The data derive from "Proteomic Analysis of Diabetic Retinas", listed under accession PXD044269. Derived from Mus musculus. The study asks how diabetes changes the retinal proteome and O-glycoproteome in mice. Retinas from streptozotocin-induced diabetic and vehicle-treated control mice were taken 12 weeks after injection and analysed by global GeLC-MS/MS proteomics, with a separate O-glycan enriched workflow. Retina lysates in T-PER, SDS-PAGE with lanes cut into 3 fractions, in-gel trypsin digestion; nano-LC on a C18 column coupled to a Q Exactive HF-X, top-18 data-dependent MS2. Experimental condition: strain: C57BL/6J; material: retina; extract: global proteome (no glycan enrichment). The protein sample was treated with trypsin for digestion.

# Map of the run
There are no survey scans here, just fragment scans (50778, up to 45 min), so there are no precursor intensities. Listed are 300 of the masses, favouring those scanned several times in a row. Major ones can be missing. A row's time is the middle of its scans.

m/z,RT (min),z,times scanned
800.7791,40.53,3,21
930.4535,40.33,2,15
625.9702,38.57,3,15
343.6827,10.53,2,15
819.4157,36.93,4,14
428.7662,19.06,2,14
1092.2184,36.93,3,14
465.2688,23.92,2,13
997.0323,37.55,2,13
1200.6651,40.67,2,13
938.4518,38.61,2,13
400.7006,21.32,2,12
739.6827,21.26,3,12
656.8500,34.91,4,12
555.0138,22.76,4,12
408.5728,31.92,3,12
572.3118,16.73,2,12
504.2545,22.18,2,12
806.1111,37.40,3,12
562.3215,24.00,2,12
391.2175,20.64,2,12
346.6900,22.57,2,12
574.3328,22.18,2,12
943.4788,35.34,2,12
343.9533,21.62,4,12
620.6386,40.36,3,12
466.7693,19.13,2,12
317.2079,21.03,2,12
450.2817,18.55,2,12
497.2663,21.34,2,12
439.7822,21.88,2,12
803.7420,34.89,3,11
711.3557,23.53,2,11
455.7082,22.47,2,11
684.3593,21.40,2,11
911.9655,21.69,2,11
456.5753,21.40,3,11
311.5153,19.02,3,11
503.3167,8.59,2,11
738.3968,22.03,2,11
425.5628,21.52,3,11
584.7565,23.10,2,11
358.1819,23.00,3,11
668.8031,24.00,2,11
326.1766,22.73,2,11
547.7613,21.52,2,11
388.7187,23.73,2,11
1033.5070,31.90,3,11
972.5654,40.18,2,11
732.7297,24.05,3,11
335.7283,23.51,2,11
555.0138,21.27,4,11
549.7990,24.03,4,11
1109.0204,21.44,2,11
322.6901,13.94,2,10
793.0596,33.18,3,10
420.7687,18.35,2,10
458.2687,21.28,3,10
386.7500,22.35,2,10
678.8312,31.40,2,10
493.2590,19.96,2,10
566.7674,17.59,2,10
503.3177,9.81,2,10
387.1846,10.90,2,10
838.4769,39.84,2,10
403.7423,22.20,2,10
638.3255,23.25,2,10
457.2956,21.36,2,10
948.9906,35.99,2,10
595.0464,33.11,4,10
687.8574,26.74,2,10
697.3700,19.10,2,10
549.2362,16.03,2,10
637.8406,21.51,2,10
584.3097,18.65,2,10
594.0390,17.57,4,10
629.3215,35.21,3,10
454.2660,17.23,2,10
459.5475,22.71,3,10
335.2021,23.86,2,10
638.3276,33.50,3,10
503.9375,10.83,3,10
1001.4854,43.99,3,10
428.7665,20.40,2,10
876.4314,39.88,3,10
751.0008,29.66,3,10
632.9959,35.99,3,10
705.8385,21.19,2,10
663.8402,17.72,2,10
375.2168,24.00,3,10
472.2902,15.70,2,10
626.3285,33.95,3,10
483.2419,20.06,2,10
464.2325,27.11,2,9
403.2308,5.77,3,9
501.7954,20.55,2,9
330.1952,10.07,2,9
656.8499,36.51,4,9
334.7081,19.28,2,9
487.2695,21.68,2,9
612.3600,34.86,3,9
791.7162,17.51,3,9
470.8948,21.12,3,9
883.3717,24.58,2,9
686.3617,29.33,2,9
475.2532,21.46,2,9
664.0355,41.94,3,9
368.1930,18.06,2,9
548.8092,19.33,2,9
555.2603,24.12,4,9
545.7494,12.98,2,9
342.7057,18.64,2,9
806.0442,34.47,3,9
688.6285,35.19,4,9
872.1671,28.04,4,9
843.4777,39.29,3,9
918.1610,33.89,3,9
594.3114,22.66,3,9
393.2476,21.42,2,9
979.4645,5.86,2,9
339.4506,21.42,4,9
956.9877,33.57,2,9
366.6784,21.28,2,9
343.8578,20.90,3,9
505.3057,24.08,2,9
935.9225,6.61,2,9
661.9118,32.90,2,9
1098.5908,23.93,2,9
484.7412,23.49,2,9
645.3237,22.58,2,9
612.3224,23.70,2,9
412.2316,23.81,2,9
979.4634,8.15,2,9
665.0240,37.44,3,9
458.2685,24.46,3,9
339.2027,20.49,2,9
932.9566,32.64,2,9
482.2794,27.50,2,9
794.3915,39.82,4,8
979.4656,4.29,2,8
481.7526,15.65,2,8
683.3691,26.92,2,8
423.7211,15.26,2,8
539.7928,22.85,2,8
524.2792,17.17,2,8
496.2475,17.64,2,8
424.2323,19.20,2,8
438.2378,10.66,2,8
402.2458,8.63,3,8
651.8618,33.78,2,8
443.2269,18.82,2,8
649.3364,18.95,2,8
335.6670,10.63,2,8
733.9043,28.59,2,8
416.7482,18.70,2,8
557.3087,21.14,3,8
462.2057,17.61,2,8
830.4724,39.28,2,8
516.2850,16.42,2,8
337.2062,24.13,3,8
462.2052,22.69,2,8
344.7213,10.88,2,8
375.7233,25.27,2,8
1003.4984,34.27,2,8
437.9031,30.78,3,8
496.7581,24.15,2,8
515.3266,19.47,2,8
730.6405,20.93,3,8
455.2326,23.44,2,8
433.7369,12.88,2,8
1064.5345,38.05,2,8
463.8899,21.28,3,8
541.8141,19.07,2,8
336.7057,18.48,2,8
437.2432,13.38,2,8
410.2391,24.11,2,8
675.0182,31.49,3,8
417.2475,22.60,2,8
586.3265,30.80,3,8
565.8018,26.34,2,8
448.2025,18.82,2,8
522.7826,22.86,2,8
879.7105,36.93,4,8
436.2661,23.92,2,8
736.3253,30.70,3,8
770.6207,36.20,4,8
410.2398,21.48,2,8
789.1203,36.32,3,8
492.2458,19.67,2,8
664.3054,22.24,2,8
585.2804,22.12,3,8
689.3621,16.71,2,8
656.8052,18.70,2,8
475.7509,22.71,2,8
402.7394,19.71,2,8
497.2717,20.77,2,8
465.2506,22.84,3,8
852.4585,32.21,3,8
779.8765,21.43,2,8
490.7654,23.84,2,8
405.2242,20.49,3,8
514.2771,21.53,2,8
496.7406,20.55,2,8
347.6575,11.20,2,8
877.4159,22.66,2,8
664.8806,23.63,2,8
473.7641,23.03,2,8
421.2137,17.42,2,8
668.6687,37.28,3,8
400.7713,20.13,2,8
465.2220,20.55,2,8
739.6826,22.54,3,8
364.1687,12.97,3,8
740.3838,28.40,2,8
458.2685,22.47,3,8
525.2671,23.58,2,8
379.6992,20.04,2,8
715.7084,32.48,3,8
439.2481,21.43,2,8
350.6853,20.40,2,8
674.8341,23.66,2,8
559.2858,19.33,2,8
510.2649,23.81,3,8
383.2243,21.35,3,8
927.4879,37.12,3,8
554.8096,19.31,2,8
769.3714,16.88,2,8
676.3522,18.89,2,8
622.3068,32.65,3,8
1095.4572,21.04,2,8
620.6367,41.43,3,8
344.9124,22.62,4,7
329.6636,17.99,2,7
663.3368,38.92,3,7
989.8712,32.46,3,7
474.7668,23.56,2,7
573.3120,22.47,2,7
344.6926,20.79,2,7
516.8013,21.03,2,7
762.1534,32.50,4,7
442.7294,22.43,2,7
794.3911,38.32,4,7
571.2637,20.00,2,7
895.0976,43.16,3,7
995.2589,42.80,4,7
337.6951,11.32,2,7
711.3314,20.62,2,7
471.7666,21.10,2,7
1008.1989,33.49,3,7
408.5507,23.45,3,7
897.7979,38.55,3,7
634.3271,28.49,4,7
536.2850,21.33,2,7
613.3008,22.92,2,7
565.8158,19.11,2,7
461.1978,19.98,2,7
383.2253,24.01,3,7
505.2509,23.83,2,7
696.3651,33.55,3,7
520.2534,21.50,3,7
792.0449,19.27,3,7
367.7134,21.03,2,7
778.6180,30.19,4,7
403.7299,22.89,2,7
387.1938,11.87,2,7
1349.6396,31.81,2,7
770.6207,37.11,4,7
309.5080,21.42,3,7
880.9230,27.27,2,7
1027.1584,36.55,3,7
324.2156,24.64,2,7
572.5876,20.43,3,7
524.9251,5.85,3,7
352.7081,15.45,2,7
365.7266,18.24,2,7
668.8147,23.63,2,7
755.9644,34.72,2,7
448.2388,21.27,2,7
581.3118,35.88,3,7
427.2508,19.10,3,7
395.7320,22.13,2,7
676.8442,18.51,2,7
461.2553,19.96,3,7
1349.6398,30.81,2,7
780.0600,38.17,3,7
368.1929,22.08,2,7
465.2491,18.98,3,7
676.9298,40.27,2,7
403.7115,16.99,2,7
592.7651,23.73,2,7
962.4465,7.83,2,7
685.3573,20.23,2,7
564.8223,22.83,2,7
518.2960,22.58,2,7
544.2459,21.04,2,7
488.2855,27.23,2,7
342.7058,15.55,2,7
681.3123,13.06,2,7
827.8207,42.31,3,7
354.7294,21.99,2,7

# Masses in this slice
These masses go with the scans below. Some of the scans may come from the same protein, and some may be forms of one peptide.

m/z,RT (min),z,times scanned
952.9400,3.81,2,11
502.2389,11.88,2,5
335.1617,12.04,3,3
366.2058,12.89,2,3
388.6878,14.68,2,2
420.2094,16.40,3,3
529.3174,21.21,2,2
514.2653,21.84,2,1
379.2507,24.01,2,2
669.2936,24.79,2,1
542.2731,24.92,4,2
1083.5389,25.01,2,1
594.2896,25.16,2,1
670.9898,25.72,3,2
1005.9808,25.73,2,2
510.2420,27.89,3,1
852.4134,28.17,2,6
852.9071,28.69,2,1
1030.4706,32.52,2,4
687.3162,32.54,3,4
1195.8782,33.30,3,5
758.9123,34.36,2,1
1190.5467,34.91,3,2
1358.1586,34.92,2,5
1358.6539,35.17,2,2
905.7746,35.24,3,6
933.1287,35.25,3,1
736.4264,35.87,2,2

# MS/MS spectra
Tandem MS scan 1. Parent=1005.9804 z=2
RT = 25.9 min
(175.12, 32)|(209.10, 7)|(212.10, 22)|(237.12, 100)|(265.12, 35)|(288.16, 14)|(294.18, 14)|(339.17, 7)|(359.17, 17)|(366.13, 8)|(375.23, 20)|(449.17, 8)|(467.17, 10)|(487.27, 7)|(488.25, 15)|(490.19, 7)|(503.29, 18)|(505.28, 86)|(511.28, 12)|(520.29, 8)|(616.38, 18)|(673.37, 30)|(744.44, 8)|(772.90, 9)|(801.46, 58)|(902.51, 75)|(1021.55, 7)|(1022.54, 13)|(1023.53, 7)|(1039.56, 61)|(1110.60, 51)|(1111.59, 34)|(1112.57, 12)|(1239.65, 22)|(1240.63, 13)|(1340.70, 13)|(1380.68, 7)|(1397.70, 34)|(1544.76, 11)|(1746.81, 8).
First choice: TYSDFGTQ[Deamidated]AHTGQLQSIR
P(correct): 0.98
Other candidates: none
Ion assignments: y1 (175.12) | internal-AH (209.10) | a2 (237.12) | b2 (265.12) | internal-YSD (366.13) | y3 (375.23) | b4-H2O (449.17) | b4 (467.17) | y4 (503.29) | y9-H2O++ (511.28) | y9++ (520.29) | y5 (616.38) | y6 (744.44) | y14++ (772.90) | y7 (801.46) | y8 (902.51) | y9-H2O (1021.55) | y9-NH3 (1022.54) | y9 (1039.56) | y10 (1110.60) | y11 (1239.65) | y12 (1340.70) | y13-NH3 (1380.68) | y13 (1397.70) | y14 (1544.76) | y16 (1746.81)

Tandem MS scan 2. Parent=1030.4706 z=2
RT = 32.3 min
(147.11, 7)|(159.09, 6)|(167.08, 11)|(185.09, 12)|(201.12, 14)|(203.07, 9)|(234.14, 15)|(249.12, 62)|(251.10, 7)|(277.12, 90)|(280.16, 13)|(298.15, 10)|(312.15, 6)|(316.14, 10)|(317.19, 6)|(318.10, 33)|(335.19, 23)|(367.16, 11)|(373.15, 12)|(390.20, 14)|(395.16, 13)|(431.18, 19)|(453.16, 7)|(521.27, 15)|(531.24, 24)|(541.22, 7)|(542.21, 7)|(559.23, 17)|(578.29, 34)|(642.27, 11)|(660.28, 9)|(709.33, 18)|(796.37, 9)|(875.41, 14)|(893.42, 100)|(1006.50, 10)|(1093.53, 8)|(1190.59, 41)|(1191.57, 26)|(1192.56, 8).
First choice: FELSDDYPSLPSMGWTSK
P(correct): 0.99
Other candidates: none
Ion assignments: y1 (147.11) | immonium W (159.09) | internal-LS (201.12) | y2 (234.14) | a2 (249.12) | b2 (277.12) | y3-H2O (317.19) | y3 (335.19) | internal-PSMG (373.15) | b3 (390.20) | internal-LSDD (431.18) | y4 (521.27) | internal-PSMGW (559.23) | y5 (578.29) | internal-PSMGWT (660.28) | y6 (709.33) | y7 (796.37) | y8-H2O (875.41) | y8 (893.42) | y9 (1006.50) | y10 (1093.53) | y11 (1190.59)

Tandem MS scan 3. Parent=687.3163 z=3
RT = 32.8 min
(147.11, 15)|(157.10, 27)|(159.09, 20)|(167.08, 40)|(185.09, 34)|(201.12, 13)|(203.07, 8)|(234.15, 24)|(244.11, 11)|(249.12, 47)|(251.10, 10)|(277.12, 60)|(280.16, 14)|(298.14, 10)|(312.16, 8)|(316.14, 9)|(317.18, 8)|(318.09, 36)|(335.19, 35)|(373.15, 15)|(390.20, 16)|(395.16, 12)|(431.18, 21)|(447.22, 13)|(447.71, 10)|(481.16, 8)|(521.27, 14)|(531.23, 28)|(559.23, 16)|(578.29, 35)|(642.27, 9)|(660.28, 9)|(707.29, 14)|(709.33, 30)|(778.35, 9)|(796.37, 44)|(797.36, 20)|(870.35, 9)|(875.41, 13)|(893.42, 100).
The same neutral mass as scan 2, at another charge and at about the same time. The peaks in common include that scan's y1, y2, y3, y4, y5, y6, y7 and y8.
First choice: FELSDDYPSLPSMGWTSK
P(correct): 0.99
Other candidates: none
Ion assignments: y1 (147.11) | y3-H2O++ (159.09) | internal-LS (201.12) | internal-SD (203.07) | y2 (234.15) | internal-GW (244.11) | a2 (249.12) | b2 (277.12) | y3-H2O (317.18) | internal-SDD (318.09) | y3 (335.19) | internal-PSMG (373.15) | b3 (390.20) | internal-LSDD (431.18) | y8++ (447.22) | internal-SDDY (481.16) | y4 (521.27) | internal-PSMGW (559.23) | y5 (578.29) | internal-PSMGWT (660.28) | b6 (707.29) | y6 (709.33) | y7-H2O (778.35) | y7 (796.37) | b7 (870.35) | y8-H2O (875.41) | y8 (893.42)

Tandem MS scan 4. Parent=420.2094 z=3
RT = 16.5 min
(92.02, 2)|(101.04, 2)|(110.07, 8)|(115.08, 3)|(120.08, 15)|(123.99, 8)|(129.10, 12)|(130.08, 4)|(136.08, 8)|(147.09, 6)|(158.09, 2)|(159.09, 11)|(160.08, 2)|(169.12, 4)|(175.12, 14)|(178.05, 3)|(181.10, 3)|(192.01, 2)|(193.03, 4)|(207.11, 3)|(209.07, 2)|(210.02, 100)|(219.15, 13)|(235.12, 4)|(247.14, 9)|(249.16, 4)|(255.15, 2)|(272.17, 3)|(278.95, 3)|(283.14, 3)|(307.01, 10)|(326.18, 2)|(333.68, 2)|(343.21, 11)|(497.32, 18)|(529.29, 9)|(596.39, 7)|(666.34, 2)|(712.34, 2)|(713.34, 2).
First choice: M[Oxidation]KGYPHWPAR
P(correct): 0.90
Other candidates: none
Ion assignments: immonium H (110.07) | immonium Y (136.08) | y1-NH3 (158.09) | immonium W (159.09) | y1 (175.12) | y3-NH3 (326.18) | y5++ (333.68) | y3 (343.21) | y4 (529.29) | y5 (666.34)

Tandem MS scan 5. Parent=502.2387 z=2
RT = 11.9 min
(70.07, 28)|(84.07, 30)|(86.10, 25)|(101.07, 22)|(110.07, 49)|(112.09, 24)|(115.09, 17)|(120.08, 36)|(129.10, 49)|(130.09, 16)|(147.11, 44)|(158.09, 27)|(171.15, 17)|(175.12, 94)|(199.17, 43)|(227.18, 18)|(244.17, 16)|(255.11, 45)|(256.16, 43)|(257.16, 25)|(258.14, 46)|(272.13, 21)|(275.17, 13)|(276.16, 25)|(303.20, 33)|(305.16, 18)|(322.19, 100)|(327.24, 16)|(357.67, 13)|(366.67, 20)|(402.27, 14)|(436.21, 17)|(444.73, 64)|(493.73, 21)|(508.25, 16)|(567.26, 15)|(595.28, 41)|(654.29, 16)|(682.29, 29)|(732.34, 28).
First choice: DRHSGEFR
P(correct): 0.99
Other candidates: none
Ion assignments: immonium H (110.07) | immonium F (120.08) | y1-NH3 (158.09) | y1 (175.12) | b2-NH3 (255.11) | b2 (272.13) | y2-NH3 (305.16) | y2 (322.19) | y6-H2O++ (357.67) | y6++ (366.67) | y7-NH3++ (436.21) | y7++ (444.73) | parent-NH3++ (493.73) | y4 (508.25) | y5 (595.28) | a6 (654.29) | b6 (682.29) | y6 (732.34)

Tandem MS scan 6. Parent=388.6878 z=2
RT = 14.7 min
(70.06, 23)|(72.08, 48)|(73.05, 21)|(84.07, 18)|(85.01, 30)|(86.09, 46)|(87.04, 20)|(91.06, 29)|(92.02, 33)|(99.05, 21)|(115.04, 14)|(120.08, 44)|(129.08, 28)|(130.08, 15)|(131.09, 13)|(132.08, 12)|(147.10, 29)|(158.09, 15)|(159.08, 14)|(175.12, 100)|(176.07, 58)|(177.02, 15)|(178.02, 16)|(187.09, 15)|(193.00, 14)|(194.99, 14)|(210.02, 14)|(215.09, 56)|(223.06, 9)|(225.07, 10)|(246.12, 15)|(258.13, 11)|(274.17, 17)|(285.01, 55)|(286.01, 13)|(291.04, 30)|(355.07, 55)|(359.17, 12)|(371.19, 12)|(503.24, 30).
First choice: no peptide assigned

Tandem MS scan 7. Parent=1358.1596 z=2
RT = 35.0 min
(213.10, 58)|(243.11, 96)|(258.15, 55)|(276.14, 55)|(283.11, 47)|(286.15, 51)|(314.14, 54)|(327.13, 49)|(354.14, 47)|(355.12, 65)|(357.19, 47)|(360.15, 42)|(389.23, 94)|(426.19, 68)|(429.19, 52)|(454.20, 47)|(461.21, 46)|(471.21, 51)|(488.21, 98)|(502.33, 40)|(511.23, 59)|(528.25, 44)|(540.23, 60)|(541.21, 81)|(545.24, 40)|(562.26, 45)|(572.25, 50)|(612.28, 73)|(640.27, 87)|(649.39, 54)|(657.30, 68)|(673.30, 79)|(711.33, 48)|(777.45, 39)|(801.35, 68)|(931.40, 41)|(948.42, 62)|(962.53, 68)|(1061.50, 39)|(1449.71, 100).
First choice: VENGAWVAFEYPDFQGQQFILEK
P(correct): 0.90
Other candidates: none
Ion assignments: internal-NGA (243.11) | internal-QGQ (314.14) | internal-AWV (357.19) | internal-PDF (360.15) | y3 (389.23) | internal-NGAW (429.19) | b5-NH3 (454.20) | internal-FQGQ (461.21) | b5 (471.21) | internal-PDFQ (488.21) | y4 (502.33) | b6-NH3 (640.27) | y5 (649.39) | b6 (657.30) | internal-PDFQGQ (673.30) | y6 (777.45) | y8 (962.53) | y12 (1449.71)

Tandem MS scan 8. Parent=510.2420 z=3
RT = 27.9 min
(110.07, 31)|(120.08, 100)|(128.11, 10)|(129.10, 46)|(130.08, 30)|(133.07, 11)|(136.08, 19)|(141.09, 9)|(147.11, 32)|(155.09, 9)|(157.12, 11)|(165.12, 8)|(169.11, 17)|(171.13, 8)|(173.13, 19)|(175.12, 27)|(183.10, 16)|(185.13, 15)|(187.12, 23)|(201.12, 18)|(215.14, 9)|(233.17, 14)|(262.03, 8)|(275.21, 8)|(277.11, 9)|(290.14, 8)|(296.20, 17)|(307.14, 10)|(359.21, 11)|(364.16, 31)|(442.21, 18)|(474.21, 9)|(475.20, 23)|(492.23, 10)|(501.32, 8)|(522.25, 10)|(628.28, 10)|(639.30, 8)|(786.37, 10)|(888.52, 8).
First choice: VTLFEGENFQGC[Carbamidomethyl]K
P(correct): 0.90
Other candidates: none
Ion assignments: immonium F (120.08) | y1 (147.11) | a2 (173.13) | b3-H2O (296.20) | y2 (307.14) | y3 (364.16) | y4-H2O (474.21) | y4-NH3 (475.20) | y4 (492.23) | y5 (639.30)

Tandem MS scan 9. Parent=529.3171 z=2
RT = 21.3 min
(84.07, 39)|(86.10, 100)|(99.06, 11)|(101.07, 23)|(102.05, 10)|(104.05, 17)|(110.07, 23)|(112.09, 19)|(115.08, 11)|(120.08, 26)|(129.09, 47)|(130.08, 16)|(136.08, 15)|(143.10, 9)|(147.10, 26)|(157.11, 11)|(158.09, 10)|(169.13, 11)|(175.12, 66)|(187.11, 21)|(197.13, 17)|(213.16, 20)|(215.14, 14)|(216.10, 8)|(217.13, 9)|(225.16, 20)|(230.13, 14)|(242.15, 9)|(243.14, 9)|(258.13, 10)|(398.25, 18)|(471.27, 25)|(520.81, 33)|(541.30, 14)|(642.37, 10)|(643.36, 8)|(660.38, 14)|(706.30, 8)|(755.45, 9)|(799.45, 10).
First choice: RLQPFLQR
P(correct): 0.98
Other candidates: none
Ion assignments: immonium L/I (86.10) | immonium F (120.08) | y1-NH3 (158.09) | y1 (175.12) | b3 (398.25) | parent-NH3++ (520.81) | b5 (642.37) | y5-NH3 (643.36) | y5 (660.38) | b6 (755.45)

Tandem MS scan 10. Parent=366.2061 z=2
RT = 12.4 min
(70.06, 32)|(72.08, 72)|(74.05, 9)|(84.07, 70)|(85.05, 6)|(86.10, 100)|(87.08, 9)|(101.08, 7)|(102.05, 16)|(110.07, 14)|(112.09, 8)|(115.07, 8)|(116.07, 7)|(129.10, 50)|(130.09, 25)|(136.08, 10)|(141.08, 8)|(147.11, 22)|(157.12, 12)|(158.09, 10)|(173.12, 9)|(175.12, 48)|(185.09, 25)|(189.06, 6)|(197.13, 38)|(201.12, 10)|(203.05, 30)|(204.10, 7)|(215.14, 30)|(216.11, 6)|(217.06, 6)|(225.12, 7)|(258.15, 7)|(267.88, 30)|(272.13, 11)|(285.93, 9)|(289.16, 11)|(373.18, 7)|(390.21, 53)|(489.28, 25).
First choice: SLGEVAR
P(correct): 0.80
Other candidates: none
Ion assignments: immonium V (72.08) | immonium L/I (86.10) | immonium R-NH3 (112.09) | y1-NH3 (158.09) | y1 (175.12) | b2 (201.12) | b3 (258.15)

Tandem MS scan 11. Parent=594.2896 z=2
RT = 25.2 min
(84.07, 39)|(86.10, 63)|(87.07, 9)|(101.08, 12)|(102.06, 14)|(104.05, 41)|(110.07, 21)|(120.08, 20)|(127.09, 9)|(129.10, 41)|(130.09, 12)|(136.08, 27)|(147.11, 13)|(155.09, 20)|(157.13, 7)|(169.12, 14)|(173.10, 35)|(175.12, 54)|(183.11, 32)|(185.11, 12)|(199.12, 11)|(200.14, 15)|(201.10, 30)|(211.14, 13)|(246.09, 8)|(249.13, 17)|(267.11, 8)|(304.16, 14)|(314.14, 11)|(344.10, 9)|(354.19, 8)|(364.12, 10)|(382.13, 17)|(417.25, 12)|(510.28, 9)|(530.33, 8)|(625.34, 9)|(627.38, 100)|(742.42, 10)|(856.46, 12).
First choice: EAMNDPLLER
P(correct): 0.99
Other candidates: none
Ion assignments: immonium L/I (86.10) | a1 (102.06) | immonium M (104.05) | y1 (175.12) | y2 (304.16) | y3 (417.25) | y4 (530.33) | y5 (627.38) | y6 (742.42) | y7 (856.46)

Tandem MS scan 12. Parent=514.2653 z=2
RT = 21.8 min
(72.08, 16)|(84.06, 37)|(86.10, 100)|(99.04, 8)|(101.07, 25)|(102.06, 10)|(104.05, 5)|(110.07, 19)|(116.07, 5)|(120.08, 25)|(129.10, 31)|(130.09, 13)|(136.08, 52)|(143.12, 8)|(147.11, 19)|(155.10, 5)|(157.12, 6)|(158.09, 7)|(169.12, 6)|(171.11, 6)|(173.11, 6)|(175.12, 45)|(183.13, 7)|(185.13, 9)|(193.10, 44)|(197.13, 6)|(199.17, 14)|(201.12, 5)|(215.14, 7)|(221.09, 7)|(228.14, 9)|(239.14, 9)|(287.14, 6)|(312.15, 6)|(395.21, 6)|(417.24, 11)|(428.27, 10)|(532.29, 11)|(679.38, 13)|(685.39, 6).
First choice: GYQYVLER
P(correct): 0.98
Other candidates: none
Ion assignments: immonium V (72.08) | immonium L/I (86.10) | immonium E (102.06) | immonium Y (136.08) | y1-NH3 (158.09) | y1 (175.12) | a2 (193.10) | b2 (221.09) | y2-NH3 (287.14) | y6-H2O++ (395.21) | y3 (417.24) | y5 (679.38)

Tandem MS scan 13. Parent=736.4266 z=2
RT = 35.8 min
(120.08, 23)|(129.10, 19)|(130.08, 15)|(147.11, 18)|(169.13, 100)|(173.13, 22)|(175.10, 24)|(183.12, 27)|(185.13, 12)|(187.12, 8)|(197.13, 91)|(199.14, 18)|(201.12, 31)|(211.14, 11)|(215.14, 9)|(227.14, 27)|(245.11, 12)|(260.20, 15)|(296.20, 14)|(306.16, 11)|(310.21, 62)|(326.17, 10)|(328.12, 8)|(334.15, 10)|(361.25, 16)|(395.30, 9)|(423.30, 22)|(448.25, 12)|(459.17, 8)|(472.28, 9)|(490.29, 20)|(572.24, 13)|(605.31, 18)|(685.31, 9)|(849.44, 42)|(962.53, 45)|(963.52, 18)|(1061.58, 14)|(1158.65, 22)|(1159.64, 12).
First choice: ISLPVILMDETLK
P(correct): 0.99
Other candidates: none
Ion assignments: y1-H2O (129.10) | y1 (147.11) | a2 (173.13) | b2 (201.12) | y2 (260.20) | b3-H2O (296.20) | internal-LPV (310.21) | y3 (361.25) | internal-LPVI (423.30) | y4-H2O (472.28) | y4 (490.29) | y5 (605.31) | y7 (849.44) | y8 (962.53) | y9 (1061.58) | y10 (1158.65)

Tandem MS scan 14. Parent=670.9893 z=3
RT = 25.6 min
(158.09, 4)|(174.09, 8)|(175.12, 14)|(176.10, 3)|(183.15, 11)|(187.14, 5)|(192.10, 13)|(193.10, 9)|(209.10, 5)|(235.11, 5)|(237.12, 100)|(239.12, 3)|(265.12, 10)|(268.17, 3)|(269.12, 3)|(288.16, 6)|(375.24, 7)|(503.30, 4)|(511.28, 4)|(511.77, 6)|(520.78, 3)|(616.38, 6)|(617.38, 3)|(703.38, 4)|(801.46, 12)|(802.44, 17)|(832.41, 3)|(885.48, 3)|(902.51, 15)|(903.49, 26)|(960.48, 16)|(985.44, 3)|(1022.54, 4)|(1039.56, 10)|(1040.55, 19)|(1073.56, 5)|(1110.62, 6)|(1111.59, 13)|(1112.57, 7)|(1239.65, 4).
Same neutral mass as scan 1, at another charge and at about the same time. A modification may sit on another residue here, which would move the fragments between the two sites. Shared peaks include scan 1's b2, y1, y3, y4, y5 and y11.
First choice: TYSDFGTQAHTGQ[Deamidated]LQSIR
P(correct): 0.90
Other candidates: none
Ion assignments: y1 (175.12) | internal-AH (209.10) | a2 (237.12) | internal-HT (239.12) | b2 (265.12) | y3 (375.24) | y4 (503.30) | y9-H2O++ (511.77) | y9++ (520.78) | y5 (616.38) | y7 (802.44) | y8-H2O (885.48) | y8 (903.49) | y9-H2O (1022.54) | y9 (1040.55) | y10 (1111.59) | y11 (1239.65)

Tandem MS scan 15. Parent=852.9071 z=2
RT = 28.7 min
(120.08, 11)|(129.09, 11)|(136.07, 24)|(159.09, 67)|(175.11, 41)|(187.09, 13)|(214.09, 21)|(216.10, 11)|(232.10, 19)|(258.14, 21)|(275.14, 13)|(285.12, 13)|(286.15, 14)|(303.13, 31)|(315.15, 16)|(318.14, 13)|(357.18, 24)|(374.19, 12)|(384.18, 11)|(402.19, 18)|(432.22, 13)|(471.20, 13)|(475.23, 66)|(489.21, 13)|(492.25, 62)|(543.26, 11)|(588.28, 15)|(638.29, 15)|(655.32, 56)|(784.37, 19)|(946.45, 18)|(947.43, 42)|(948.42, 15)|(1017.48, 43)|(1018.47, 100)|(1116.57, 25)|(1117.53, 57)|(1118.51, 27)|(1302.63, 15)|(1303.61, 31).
First choice: VSSGAWVAYQ[Deamidated]YPGYR
P(correct): 0.99
Other candidates: none
Ion assignments: immonium Y (136.07) | immonium W (159.09) | internal-SGA (216.10) | internal-SSGA (303.13) | internal-YPG (318.14) | y4-NH3 (475.23) | y4 (492.25) | b6 (588.28) | y5-NH3 (638.29) | y5 (655.32) | y6 (784.37) | y7 (947.43) | y8 (1018.47) | y9 (1117.53) | y10 (1303.61)

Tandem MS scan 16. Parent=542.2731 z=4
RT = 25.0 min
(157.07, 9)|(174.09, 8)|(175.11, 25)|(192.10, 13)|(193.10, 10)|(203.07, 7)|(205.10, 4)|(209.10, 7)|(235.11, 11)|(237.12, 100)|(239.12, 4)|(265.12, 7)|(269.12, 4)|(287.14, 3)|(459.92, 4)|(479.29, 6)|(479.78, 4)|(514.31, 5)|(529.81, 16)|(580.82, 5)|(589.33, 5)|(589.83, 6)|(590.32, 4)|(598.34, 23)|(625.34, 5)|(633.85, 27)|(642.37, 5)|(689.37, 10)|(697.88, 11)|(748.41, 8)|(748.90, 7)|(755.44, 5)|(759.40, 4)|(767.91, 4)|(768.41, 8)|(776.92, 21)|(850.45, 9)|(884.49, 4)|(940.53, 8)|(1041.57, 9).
First choice: TYSDFGTQAHTGQLQSIRR
P(correct): 0.99
Other candidates: none
Ion assignments: internal-SD (203.07) | internal-FG (205.10) | internal-AH (209.10) | a2 (237.12) | internal-HT (239.12) | b2 (265.12) | internal-GTQ-H2O (269.12) | internal-GTQ (287.14) | y8++ (479.29) | y4-NH3 (514.31) | y9++ (529.81) | y10-H2O++ (589.33) | y10-NH3++ (589.83) | y10++ (598.34) | y11-NH3++ (625.34) | y11++ (633.85) | y5-NH3 (642.37) | y12-NH3++ (689.37) | y12++ (697.88) | y13++ (748.41) | y14-H2O++ (767.91) | y14-NH3++ (768.41) | y14++ (776.92) | y15++ (850.45) | y8-NH3 (940.53) | y9-NH3 (1041.57)

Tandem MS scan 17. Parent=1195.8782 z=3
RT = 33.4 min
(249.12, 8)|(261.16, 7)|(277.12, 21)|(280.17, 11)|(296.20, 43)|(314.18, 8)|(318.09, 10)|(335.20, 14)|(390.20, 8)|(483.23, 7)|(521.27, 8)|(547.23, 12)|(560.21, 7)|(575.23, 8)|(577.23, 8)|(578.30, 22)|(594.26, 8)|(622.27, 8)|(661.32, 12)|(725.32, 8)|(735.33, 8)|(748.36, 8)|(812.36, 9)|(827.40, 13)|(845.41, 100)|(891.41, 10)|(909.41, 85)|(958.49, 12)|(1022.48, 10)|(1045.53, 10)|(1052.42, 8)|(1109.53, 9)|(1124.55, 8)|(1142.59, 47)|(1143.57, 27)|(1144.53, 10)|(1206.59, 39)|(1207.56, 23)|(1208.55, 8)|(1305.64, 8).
Against scan 3, this peptide measures about 1525.69 Da heavier. The peaks in common include scan 3's y3, y4 and y5.
First choice: VTLFEGENFQGC[Carbamidomethyl]KFELSDDYPSLPSM[Oxidation]GWTSK
P(correct): 0.90
Other candidates: none
Ion assignments: b3-H2O (296.20) | internal-SDD (318.09) | y3 (335.20) | internal-LFE (390.20) | y4 (521.27) | internal-PSM[Oxidation]GW (575.23) | y5 (578.30) | y6 (725.32) | y7-CH4SO (748.36) | y7 (812.36) | y8-CH4SO (845.41) | y8-H2O (891.41) | y8 (909.41) | y9 (1022.48) | y10-CH4SO (1045.53) | y10 (1109.53) | y11-CH4SO (1142.59) | y11 (1206.59) | y12-CH4SO (1305.64)

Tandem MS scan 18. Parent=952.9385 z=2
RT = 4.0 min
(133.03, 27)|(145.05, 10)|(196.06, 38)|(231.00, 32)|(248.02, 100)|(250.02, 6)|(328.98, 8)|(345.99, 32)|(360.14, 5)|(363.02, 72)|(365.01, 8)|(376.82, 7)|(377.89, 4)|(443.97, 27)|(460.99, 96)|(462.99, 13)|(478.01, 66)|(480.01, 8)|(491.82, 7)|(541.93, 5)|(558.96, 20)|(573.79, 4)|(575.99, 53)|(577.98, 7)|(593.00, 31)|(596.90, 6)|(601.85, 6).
First choice: unassigned

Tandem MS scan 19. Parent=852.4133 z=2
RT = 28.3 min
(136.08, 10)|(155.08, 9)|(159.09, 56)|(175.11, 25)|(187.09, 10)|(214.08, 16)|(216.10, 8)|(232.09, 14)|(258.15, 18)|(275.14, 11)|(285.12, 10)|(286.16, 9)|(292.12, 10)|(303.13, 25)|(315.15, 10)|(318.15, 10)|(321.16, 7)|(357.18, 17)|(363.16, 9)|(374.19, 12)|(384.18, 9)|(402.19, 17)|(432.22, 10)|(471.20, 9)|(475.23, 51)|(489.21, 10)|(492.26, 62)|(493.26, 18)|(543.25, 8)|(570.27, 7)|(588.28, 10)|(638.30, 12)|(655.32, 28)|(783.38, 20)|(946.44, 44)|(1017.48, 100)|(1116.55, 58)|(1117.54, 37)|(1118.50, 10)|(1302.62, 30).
Relative to scan 15, this peptide measures about 0.99 Da lighter. The peaks in common include scan 15's b6 and y5. Shifted by that mass: scan 15's y6 to 783.38, y7 to 946.44, y8 to 1017.48, y9 to 1116.55, y10 to 1302.62.
First choice: VSSGAWVAYQYPGYR
P(correct): 0.99
Other candidates: none
Ion assignments: immonium Y (136.08) | immonium W (159.09) | internal-SSG-H2O (214.08) | internal-SGA (216.10) | internal-SSG (232.09) | internal-WV (286.16) | internal-SSGA (303.13) | internal-YPG (318.15) | y2-NH3 (321.16) | internal-AYQ (363.16) | b5-H2O (384.18) | y4-NH3 (475.23) | b6-H2O (570.27) | b6 (588.28) | y5-NH3 (638.30) | y5 (655.32) | y6 (783.38) | y7 (946.44) | y8 (1017.48) | y9 (1116.55) | y10 (1302.62)

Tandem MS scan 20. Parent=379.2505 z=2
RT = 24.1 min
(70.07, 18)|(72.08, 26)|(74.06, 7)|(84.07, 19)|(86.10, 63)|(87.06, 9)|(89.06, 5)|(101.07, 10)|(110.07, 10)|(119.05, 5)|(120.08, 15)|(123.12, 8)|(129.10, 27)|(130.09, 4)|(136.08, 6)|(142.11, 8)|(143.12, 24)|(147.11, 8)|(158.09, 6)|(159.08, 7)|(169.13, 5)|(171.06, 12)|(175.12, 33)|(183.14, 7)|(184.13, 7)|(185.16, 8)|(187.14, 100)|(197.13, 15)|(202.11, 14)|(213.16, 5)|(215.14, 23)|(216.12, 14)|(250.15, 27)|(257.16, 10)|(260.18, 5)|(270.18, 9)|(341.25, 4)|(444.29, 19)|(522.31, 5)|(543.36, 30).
First choice: TLVGLVR
P(correct): 0.95
Other candidates: none
Ion assignments: immonium V (72.08) | a1 (74.06) | immonium L/I (86.10) | y1-NH3 (158.09) | y1 (175.12) | internal-LV-CO (185.16) | a2 (187.14) | b2-H2O (197.13) | internal-LV (213.16) | b2 (215.14) | y2-NH3 (257.16) | internal-LVG (270.18) | y4 (444.29) | y5 (543.36)

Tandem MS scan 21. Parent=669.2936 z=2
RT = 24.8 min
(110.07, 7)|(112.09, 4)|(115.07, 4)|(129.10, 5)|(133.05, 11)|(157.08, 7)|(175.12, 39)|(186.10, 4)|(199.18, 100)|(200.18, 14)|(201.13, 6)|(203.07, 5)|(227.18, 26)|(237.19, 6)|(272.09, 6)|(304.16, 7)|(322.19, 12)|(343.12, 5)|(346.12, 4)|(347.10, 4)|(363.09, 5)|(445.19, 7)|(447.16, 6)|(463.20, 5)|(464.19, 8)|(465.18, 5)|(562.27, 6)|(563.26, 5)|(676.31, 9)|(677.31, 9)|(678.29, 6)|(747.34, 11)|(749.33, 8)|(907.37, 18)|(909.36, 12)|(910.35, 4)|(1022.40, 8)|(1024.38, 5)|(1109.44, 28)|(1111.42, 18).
First choice: LLSDC[Carbamidomethyl]AN[Deamidated]VC[Carbamidomethyl]ER
P(correct): 0.95
Other candidates: none
Ion assignments: immonium R-NH3 (112.09) | y1 (175.12) | a2 (199.18) | internal-SD (203.07) | b2 (227.18) | y2 (304.16) | internal-DC[Carbamidomethyl]A (347.10) | y3-NH3 (447.16) | y3 (464.19) | y4 (563.26) | y5 (678.29) | y6 (749.33) | y7 (909.36) | y8 (1024.38) | y9 (1111.42)

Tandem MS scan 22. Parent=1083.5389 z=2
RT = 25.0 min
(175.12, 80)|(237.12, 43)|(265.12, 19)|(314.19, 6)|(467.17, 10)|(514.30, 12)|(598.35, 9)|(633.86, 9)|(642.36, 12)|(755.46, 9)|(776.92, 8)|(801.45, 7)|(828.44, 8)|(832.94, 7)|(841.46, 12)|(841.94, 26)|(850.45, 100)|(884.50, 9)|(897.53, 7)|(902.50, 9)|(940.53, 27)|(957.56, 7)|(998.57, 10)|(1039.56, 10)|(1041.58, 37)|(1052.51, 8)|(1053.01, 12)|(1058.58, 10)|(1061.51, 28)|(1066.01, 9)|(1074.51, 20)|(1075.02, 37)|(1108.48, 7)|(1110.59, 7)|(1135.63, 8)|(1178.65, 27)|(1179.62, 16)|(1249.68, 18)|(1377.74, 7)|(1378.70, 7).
The same neutral mass as scan 16, at another charge and at about the same time. The peaks in common include that scan's b2, y10++, y11++, y14++ and y15++.
First choice: TYSDFGTQAHTGQLQSIRR
P(correct): 0.90
Other candidates: none
Ion assignments: y1 (175.12) | a2 (237.12) | b2 (265.12) | y2-NH3 (314.19) | b4 (467.17) | y4-NH3 (514.30) | y10++ (598.35) | y11++ (633.86) | y5-NH3 (642.36) | y6-NH3 (755.46) | y14++ (776.92) | y15-H2O++ (841.46) | y15-NH3++ (841.94) | y15++ (850.45) | y8-NH3 (940.53) | y8 (957.56) | y9-NH3 (1041.58) | parent-H2O++ (1074.51) | parent-NH3++ (1075.02) | b10 (1108.48) | y10-NH3 (1178.65) | y11-NH3 (1249.68) | y12-NH3 (1377.74)

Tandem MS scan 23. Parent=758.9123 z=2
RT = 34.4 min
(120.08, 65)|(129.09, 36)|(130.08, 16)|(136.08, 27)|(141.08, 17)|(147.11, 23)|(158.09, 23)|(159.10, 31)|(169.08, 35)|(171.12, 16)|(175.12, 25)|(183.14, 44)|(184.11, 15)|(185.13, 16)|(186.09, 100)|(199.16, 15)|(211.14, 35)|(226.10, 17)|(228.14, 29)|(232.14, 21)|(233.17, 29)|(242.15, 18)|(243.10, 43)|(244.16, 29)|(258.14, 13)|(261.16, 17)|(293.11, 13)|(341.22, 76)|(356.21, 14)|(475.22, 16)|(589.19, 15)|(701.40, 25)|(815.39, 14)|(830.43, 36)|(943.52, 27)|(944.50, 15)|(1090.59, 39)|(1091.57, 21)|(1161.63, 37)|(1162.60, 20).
First choice: NAGLAFIELINEGR
P(correct): 0.99
Other candidates: none
Ion assignments: immonium F (120.08) | a2 (158.09) | y1 (175.12) | internal-LA (185.13) | b2 (186.09) | y2 (232.14) | internal-AGL (242.15) | b3 (243.10) | internal-FI (261.16) | internal-LIN (341.22) | y4 (475.22) | y6 (701.40) | y7 (830.43) | y8 (943.52) | y9 (1090.59) | y10 (1161.63)

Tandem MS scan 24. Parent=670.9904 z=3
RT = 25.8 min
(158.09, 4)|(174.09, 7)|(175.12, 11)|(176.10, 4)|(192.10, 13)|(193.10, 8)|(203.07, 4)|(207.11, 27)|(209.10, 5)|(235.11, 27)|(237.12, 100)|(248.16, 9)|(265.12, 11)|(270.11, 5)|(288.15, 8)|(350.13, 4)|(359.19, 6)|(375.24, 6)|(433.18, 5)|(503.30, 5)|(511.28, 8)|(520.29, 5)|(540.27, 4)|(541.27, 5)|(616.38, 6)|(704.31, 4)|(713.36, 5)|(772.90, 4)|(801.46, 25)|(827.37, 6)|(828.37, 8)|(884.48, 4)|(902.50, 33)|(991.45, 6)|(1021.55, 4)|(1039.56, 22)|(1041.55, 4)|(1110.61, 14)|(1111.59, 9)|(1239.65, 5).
The same neutral mass as scan 1, at another charge and at about the same time. Shared peaks include scan 1's y5, y7, y8, y9, y9++, y10, y11 and y14++.
First choice: TYSDFGTQ[Deamidated]AHTGQLQSIR
P(correct): 0.90
Other candidates: none
Ion assignments: y1 (175.12) | internal-AH (209.10) | a2 (237.12) | b2 (265.12) | internal-SDF (350.13) | y3 (375.24) | y4 (503.30) | y9-H2O++ (511.28) | y9++ (520.29) | y5 (616.38) | y14++ (772.90) | y7 (801.46) | y8-H2O (884.48) | y8 (902.50) | y9-H2O (1021.55) | y9 (1039.56) | y10 (1110.61) | y11 (1239.65)

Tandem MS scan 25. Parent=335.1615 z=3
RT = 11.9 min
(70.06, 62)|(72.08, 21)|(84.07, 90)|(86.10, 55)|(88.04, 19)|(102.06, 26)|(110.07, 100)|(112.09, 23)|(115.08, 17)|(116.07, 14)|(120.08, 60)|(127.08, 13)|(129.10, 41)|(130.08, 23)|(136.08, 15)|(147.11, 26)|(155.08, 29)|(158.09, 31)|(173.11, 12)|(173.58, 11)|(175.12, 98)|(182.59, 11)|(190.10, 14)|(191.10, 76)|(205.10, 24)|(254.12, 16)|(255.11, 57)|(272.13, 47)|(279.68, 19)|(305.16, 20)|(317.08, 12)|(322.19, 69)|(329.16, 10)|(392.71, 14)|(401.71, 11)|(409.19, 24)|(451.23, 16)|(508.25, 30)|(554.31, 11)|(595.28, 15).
The same neutral mass as scan 5, in a different charge state and at about the same time. The peaks in common include scan 5's y1, y2, y4 and y5.
First choice: DRHSGEFR
P(correct): 0.99
Other candidates: none
Ion assignments: a1 (88.04) | immonium E (102.06) | immonium H (110.07) | immonium R-NH3 (112.09) | immonium F (120.08) | y1 (175.12) | b3++ (205.10) | b2-H2O (254.12) | b2-NH3 (255.11) | y2-NH3 (305.16) | y2 (322.19) | parent-H2O+++ (329.16) | b3 (409.19) | y3 (451.23) | y4 (508.25) | y5 (595.28)

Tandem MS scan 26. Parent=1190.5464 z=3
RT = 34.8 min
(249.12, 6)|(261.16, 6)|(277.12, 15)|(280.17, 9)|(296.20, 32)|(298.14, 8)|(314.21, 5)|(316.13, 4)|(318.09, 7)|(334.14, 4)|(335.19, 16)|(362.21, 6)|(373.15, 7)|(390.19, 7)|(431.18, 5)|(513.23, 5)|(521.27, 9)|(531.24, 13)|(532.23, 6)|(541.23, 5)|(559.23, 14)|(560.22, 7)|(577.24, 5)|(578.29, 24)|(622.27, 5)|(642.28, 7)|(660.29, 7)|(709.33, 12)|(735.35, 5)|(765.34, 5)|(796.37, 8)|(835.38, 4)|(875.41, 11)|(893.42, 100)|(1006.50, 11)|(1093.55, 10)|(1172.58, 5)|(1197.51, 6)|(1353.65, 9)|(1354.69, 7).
Against scan 17, the neutral mass is about 16.00 Da lighter. Recurring here: scan 17's y3, y4 and y5. Moved by the same mass: that scan's y6 to 709.33, y7 to 796.37, y8 to 893.42, y9 to 1006.50.
First choice: VTLFEGENFQGC[Carbamidomethyl]KFELSDDYPSLPSMGWTSK
P(correct): 0.90
Other candidates: none
Ion assignments: internal-LF (261.16) | b3-H2O (296.20) | b3 (314.21) | internal-PSM (316.13) | y3 (335.19) | internal-PSMG (373.15) | internal-LSDD (431.18) | y4 (521.27) | y5 (578.29) | y6 (709.33) | y7 (796.37) | y8-H2O (875.41) | y8 (893.42) | y9 (1006.50) | y11-H2O (1172.58) | y12 (1353.65)

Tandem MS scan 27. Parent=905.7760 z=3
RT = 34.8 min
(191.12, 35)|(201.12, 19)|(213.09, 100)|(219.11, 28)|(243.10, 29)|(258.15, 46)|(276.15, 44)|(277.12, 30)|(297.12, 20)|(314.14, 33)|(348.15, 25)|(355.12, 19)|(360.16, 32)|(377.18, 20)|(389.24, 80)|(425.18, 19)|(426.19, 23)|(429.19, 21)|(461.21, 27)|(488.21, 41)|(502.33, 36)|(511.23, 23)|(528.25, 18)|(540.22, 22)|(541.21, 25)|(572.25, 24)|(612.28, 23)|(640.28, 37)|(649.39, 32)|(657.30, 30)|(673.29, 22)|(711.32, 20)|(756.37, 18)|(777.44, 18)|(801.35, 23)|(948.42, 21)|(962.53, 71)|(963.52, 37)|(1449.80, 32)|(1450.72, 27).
The same neutral mass as scan 7, in a different charge state and at about the same time. Shared peaks include scan 7's b6, y3, y4, y5, y6 and y8.
First choice: VENGAWVAFEYPDFQGQQFILEK
P(correct): 0.90
Other candidates: none
Ion assignments: a2 (201.12) | y2-H2O (258.15) | internal-QGQ (314.14) | internal-AFE (348.15) | internal-PDF (360.16) | y3 (389.24) | internal-NGAW (429.19) | internal-FQGQ (461.21) | internal-PDFQ (488.21) | y4 (502.33) | b6-NH3 (640.28) | y5 (649.39) | b6 (657.30) | internal-PDFQGQ (673.29) | b7 (756.37) | y6 (777.44) | y8 (962.53)

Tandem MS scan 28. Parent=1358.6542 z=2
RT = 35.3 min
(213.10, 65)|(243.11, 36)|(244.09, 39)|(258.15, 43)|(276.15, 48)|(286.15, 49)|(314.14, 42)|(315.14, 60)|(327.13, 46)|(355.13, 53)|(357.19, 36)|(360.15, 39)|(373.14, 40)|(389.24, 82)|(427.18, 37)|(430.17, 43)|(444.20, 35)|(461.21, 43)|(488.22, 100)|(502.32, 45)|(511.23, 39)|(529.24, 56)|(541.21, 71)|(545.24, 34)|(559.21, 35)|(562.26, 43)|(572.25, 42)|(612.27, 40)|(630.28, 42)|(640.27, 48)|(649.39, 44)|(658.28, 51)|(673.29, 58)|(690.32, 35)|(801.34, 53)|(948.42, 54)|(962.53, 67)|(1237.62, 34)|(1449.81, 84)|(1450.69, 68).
First choice: VEN[Deamidated]GAWVAFEYPDFQGQQFILEK
P(correct): 0.35
Other candidates: VENGAWVAFEYPDFQ[Deamidated]GQQFILEK (prob. 0.20)
Ion assignments for the leading candidate: y3 (389.24) | y4 (502.32) | b6-H2O (640.27) | y5 (649.39) | b6 (658.28) | y8 (962.53)

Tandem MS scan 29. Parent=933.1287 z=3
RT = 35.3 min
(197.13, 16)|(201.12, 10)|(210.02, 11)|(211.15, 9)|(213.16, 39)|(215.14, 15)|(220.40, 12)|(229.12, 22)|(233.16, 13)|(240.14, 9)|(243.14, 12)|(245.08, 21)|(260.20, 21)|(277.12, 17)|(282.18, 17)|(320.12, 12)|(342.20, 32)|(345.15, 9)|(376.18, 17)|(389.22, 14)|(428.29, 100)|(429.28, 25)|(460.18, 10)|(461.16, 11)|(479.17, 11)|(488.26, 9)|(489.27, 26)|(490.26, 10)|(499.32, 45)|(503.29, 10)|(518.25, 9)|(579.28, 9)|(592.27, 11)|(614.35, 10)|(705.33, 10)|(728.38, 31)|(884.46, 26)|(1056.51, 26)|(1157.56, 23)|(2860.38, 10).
First choice: IVEFLQSFDEITAM[Oxidation]TGDGVNDAPALK
P(correct): 0.90
Other candidates: none
Ion assignments: internal-IT-H2O (197.13) | internal-VE-CO (201.12) | b2 (213.16) | internal-IT (215.14) | internal-VE (229.12) | internal-EI (243.14) | internal-DE (245.08) | y2 (260.20) | internal-EF (277.12) | internal-TAM[Oxidation] (320.12) | b3 (342.20) | internal-FLQ (389.22) | y4 (428.29) | b4 (489.27) | y5 (499.32) | y6 (614.35) | y7 (728.38)

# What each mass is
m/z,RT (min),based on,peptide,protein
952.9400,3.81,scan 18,unassigned,-
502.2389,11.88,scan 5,DRHSGEFR,Cryba2
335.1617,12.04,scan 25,DRHSGEFR,Cryba2
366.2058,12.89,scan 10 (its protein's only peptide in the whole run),SLGEVAR (uncertain),"Angptl8, if the peptide is right (rests on one peptide)"
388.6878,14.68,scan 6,unassigned,-
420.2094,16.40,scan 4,M[Oxidation]KGYPHWPAR,Psip1 (or a close relative)
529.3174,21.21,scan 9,RLQPFLQR,Bag6
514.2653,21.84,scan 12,GYQYVLER,Cryba2
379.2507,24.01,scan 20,TLVGLVR,Xpo7
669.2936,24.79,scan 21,LLSDC[Carbamidomethyl]AN[Deamidated]VC[Carbamidomethyl]ER,Cryba2
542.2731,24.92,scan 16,TYSDFGTQAHTGQLQSIRR,Cryba2
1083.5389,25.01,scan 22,TYSDFGTQAHTGQLQSIRR,Cryba2
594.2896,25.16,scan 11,EAMNDPLLER,Dhx15
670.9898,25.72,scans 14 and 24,TYSDFGTQAHTGQ[Deamidated]LQSIR,Cryba2
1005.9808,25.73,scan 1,TYSDFGTQ[Deamidated]AHTGQLQSIR,Cryba2
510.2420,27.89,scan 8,VTLFEGENFQGC[Carbamidomethyl]K,Cryba2
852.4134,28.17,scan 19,VSSGAWVAYQYPGYR,Cryba2
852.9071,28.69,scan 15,VSSGAWVAYQ[Deamidated]YPGYR,Cryba2
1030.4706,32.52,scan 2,FELSDDYPSLPSMGWTSK,Cryba2
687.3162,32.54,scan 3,FELSDDYPSLPSMGWTSK,Cryba2
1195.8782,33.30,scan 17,VTLFEGENFQGC[Carbamidomethyl]KFELSDDYPSLPSM[Oxidation]GWTSK,Cryba2
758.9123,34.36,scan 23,NAGLAFIELINEGR,Nbea
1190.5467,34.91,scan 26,VTLFEGENFQGC[Carbamidomethyl]KFELSDDYPSLPSMGWTSK,Cryba2
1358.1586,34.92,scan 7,VENGAWVAFEYPDFQGQQFILEK,Cryba2
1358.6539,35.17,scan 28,VEN[Deamidated]GAWVAFEYPDFQGQQFILEK (only a guess),"Cryba2, if the peptide is right"
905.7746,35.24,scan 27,VENGAWVAFEYPDFQGQQFILEK,Cryba2
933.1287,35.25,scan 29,IVEFLQSFDEITAM[Oxidation]TGDGVNDAPALK,Atp2a2
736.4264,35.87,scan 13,ISLPVILMDETLK,Atp2a2

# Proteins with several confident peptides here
- Scans 1, 2, 3, 5, 7, 8, 12, 14, 15, 16, 17, 19, 21, 22, 24, 25, 26 and 27: 10 peptides of Beta-crystallin A2 (Cryba2, Q9JJV1). These scans cover residues 29-39, 50-72, 108-138 and 145-194 of its 197 residues. Scan 28 may belong here too.
- Scans 13 and 29: 2 peptides of Sarcoplasmic/endoplasmic reticulum calcium ATPase 2 (Atp2a2, O55143). These scans cover residues 686-711 and 972-984 of its 1044 residues.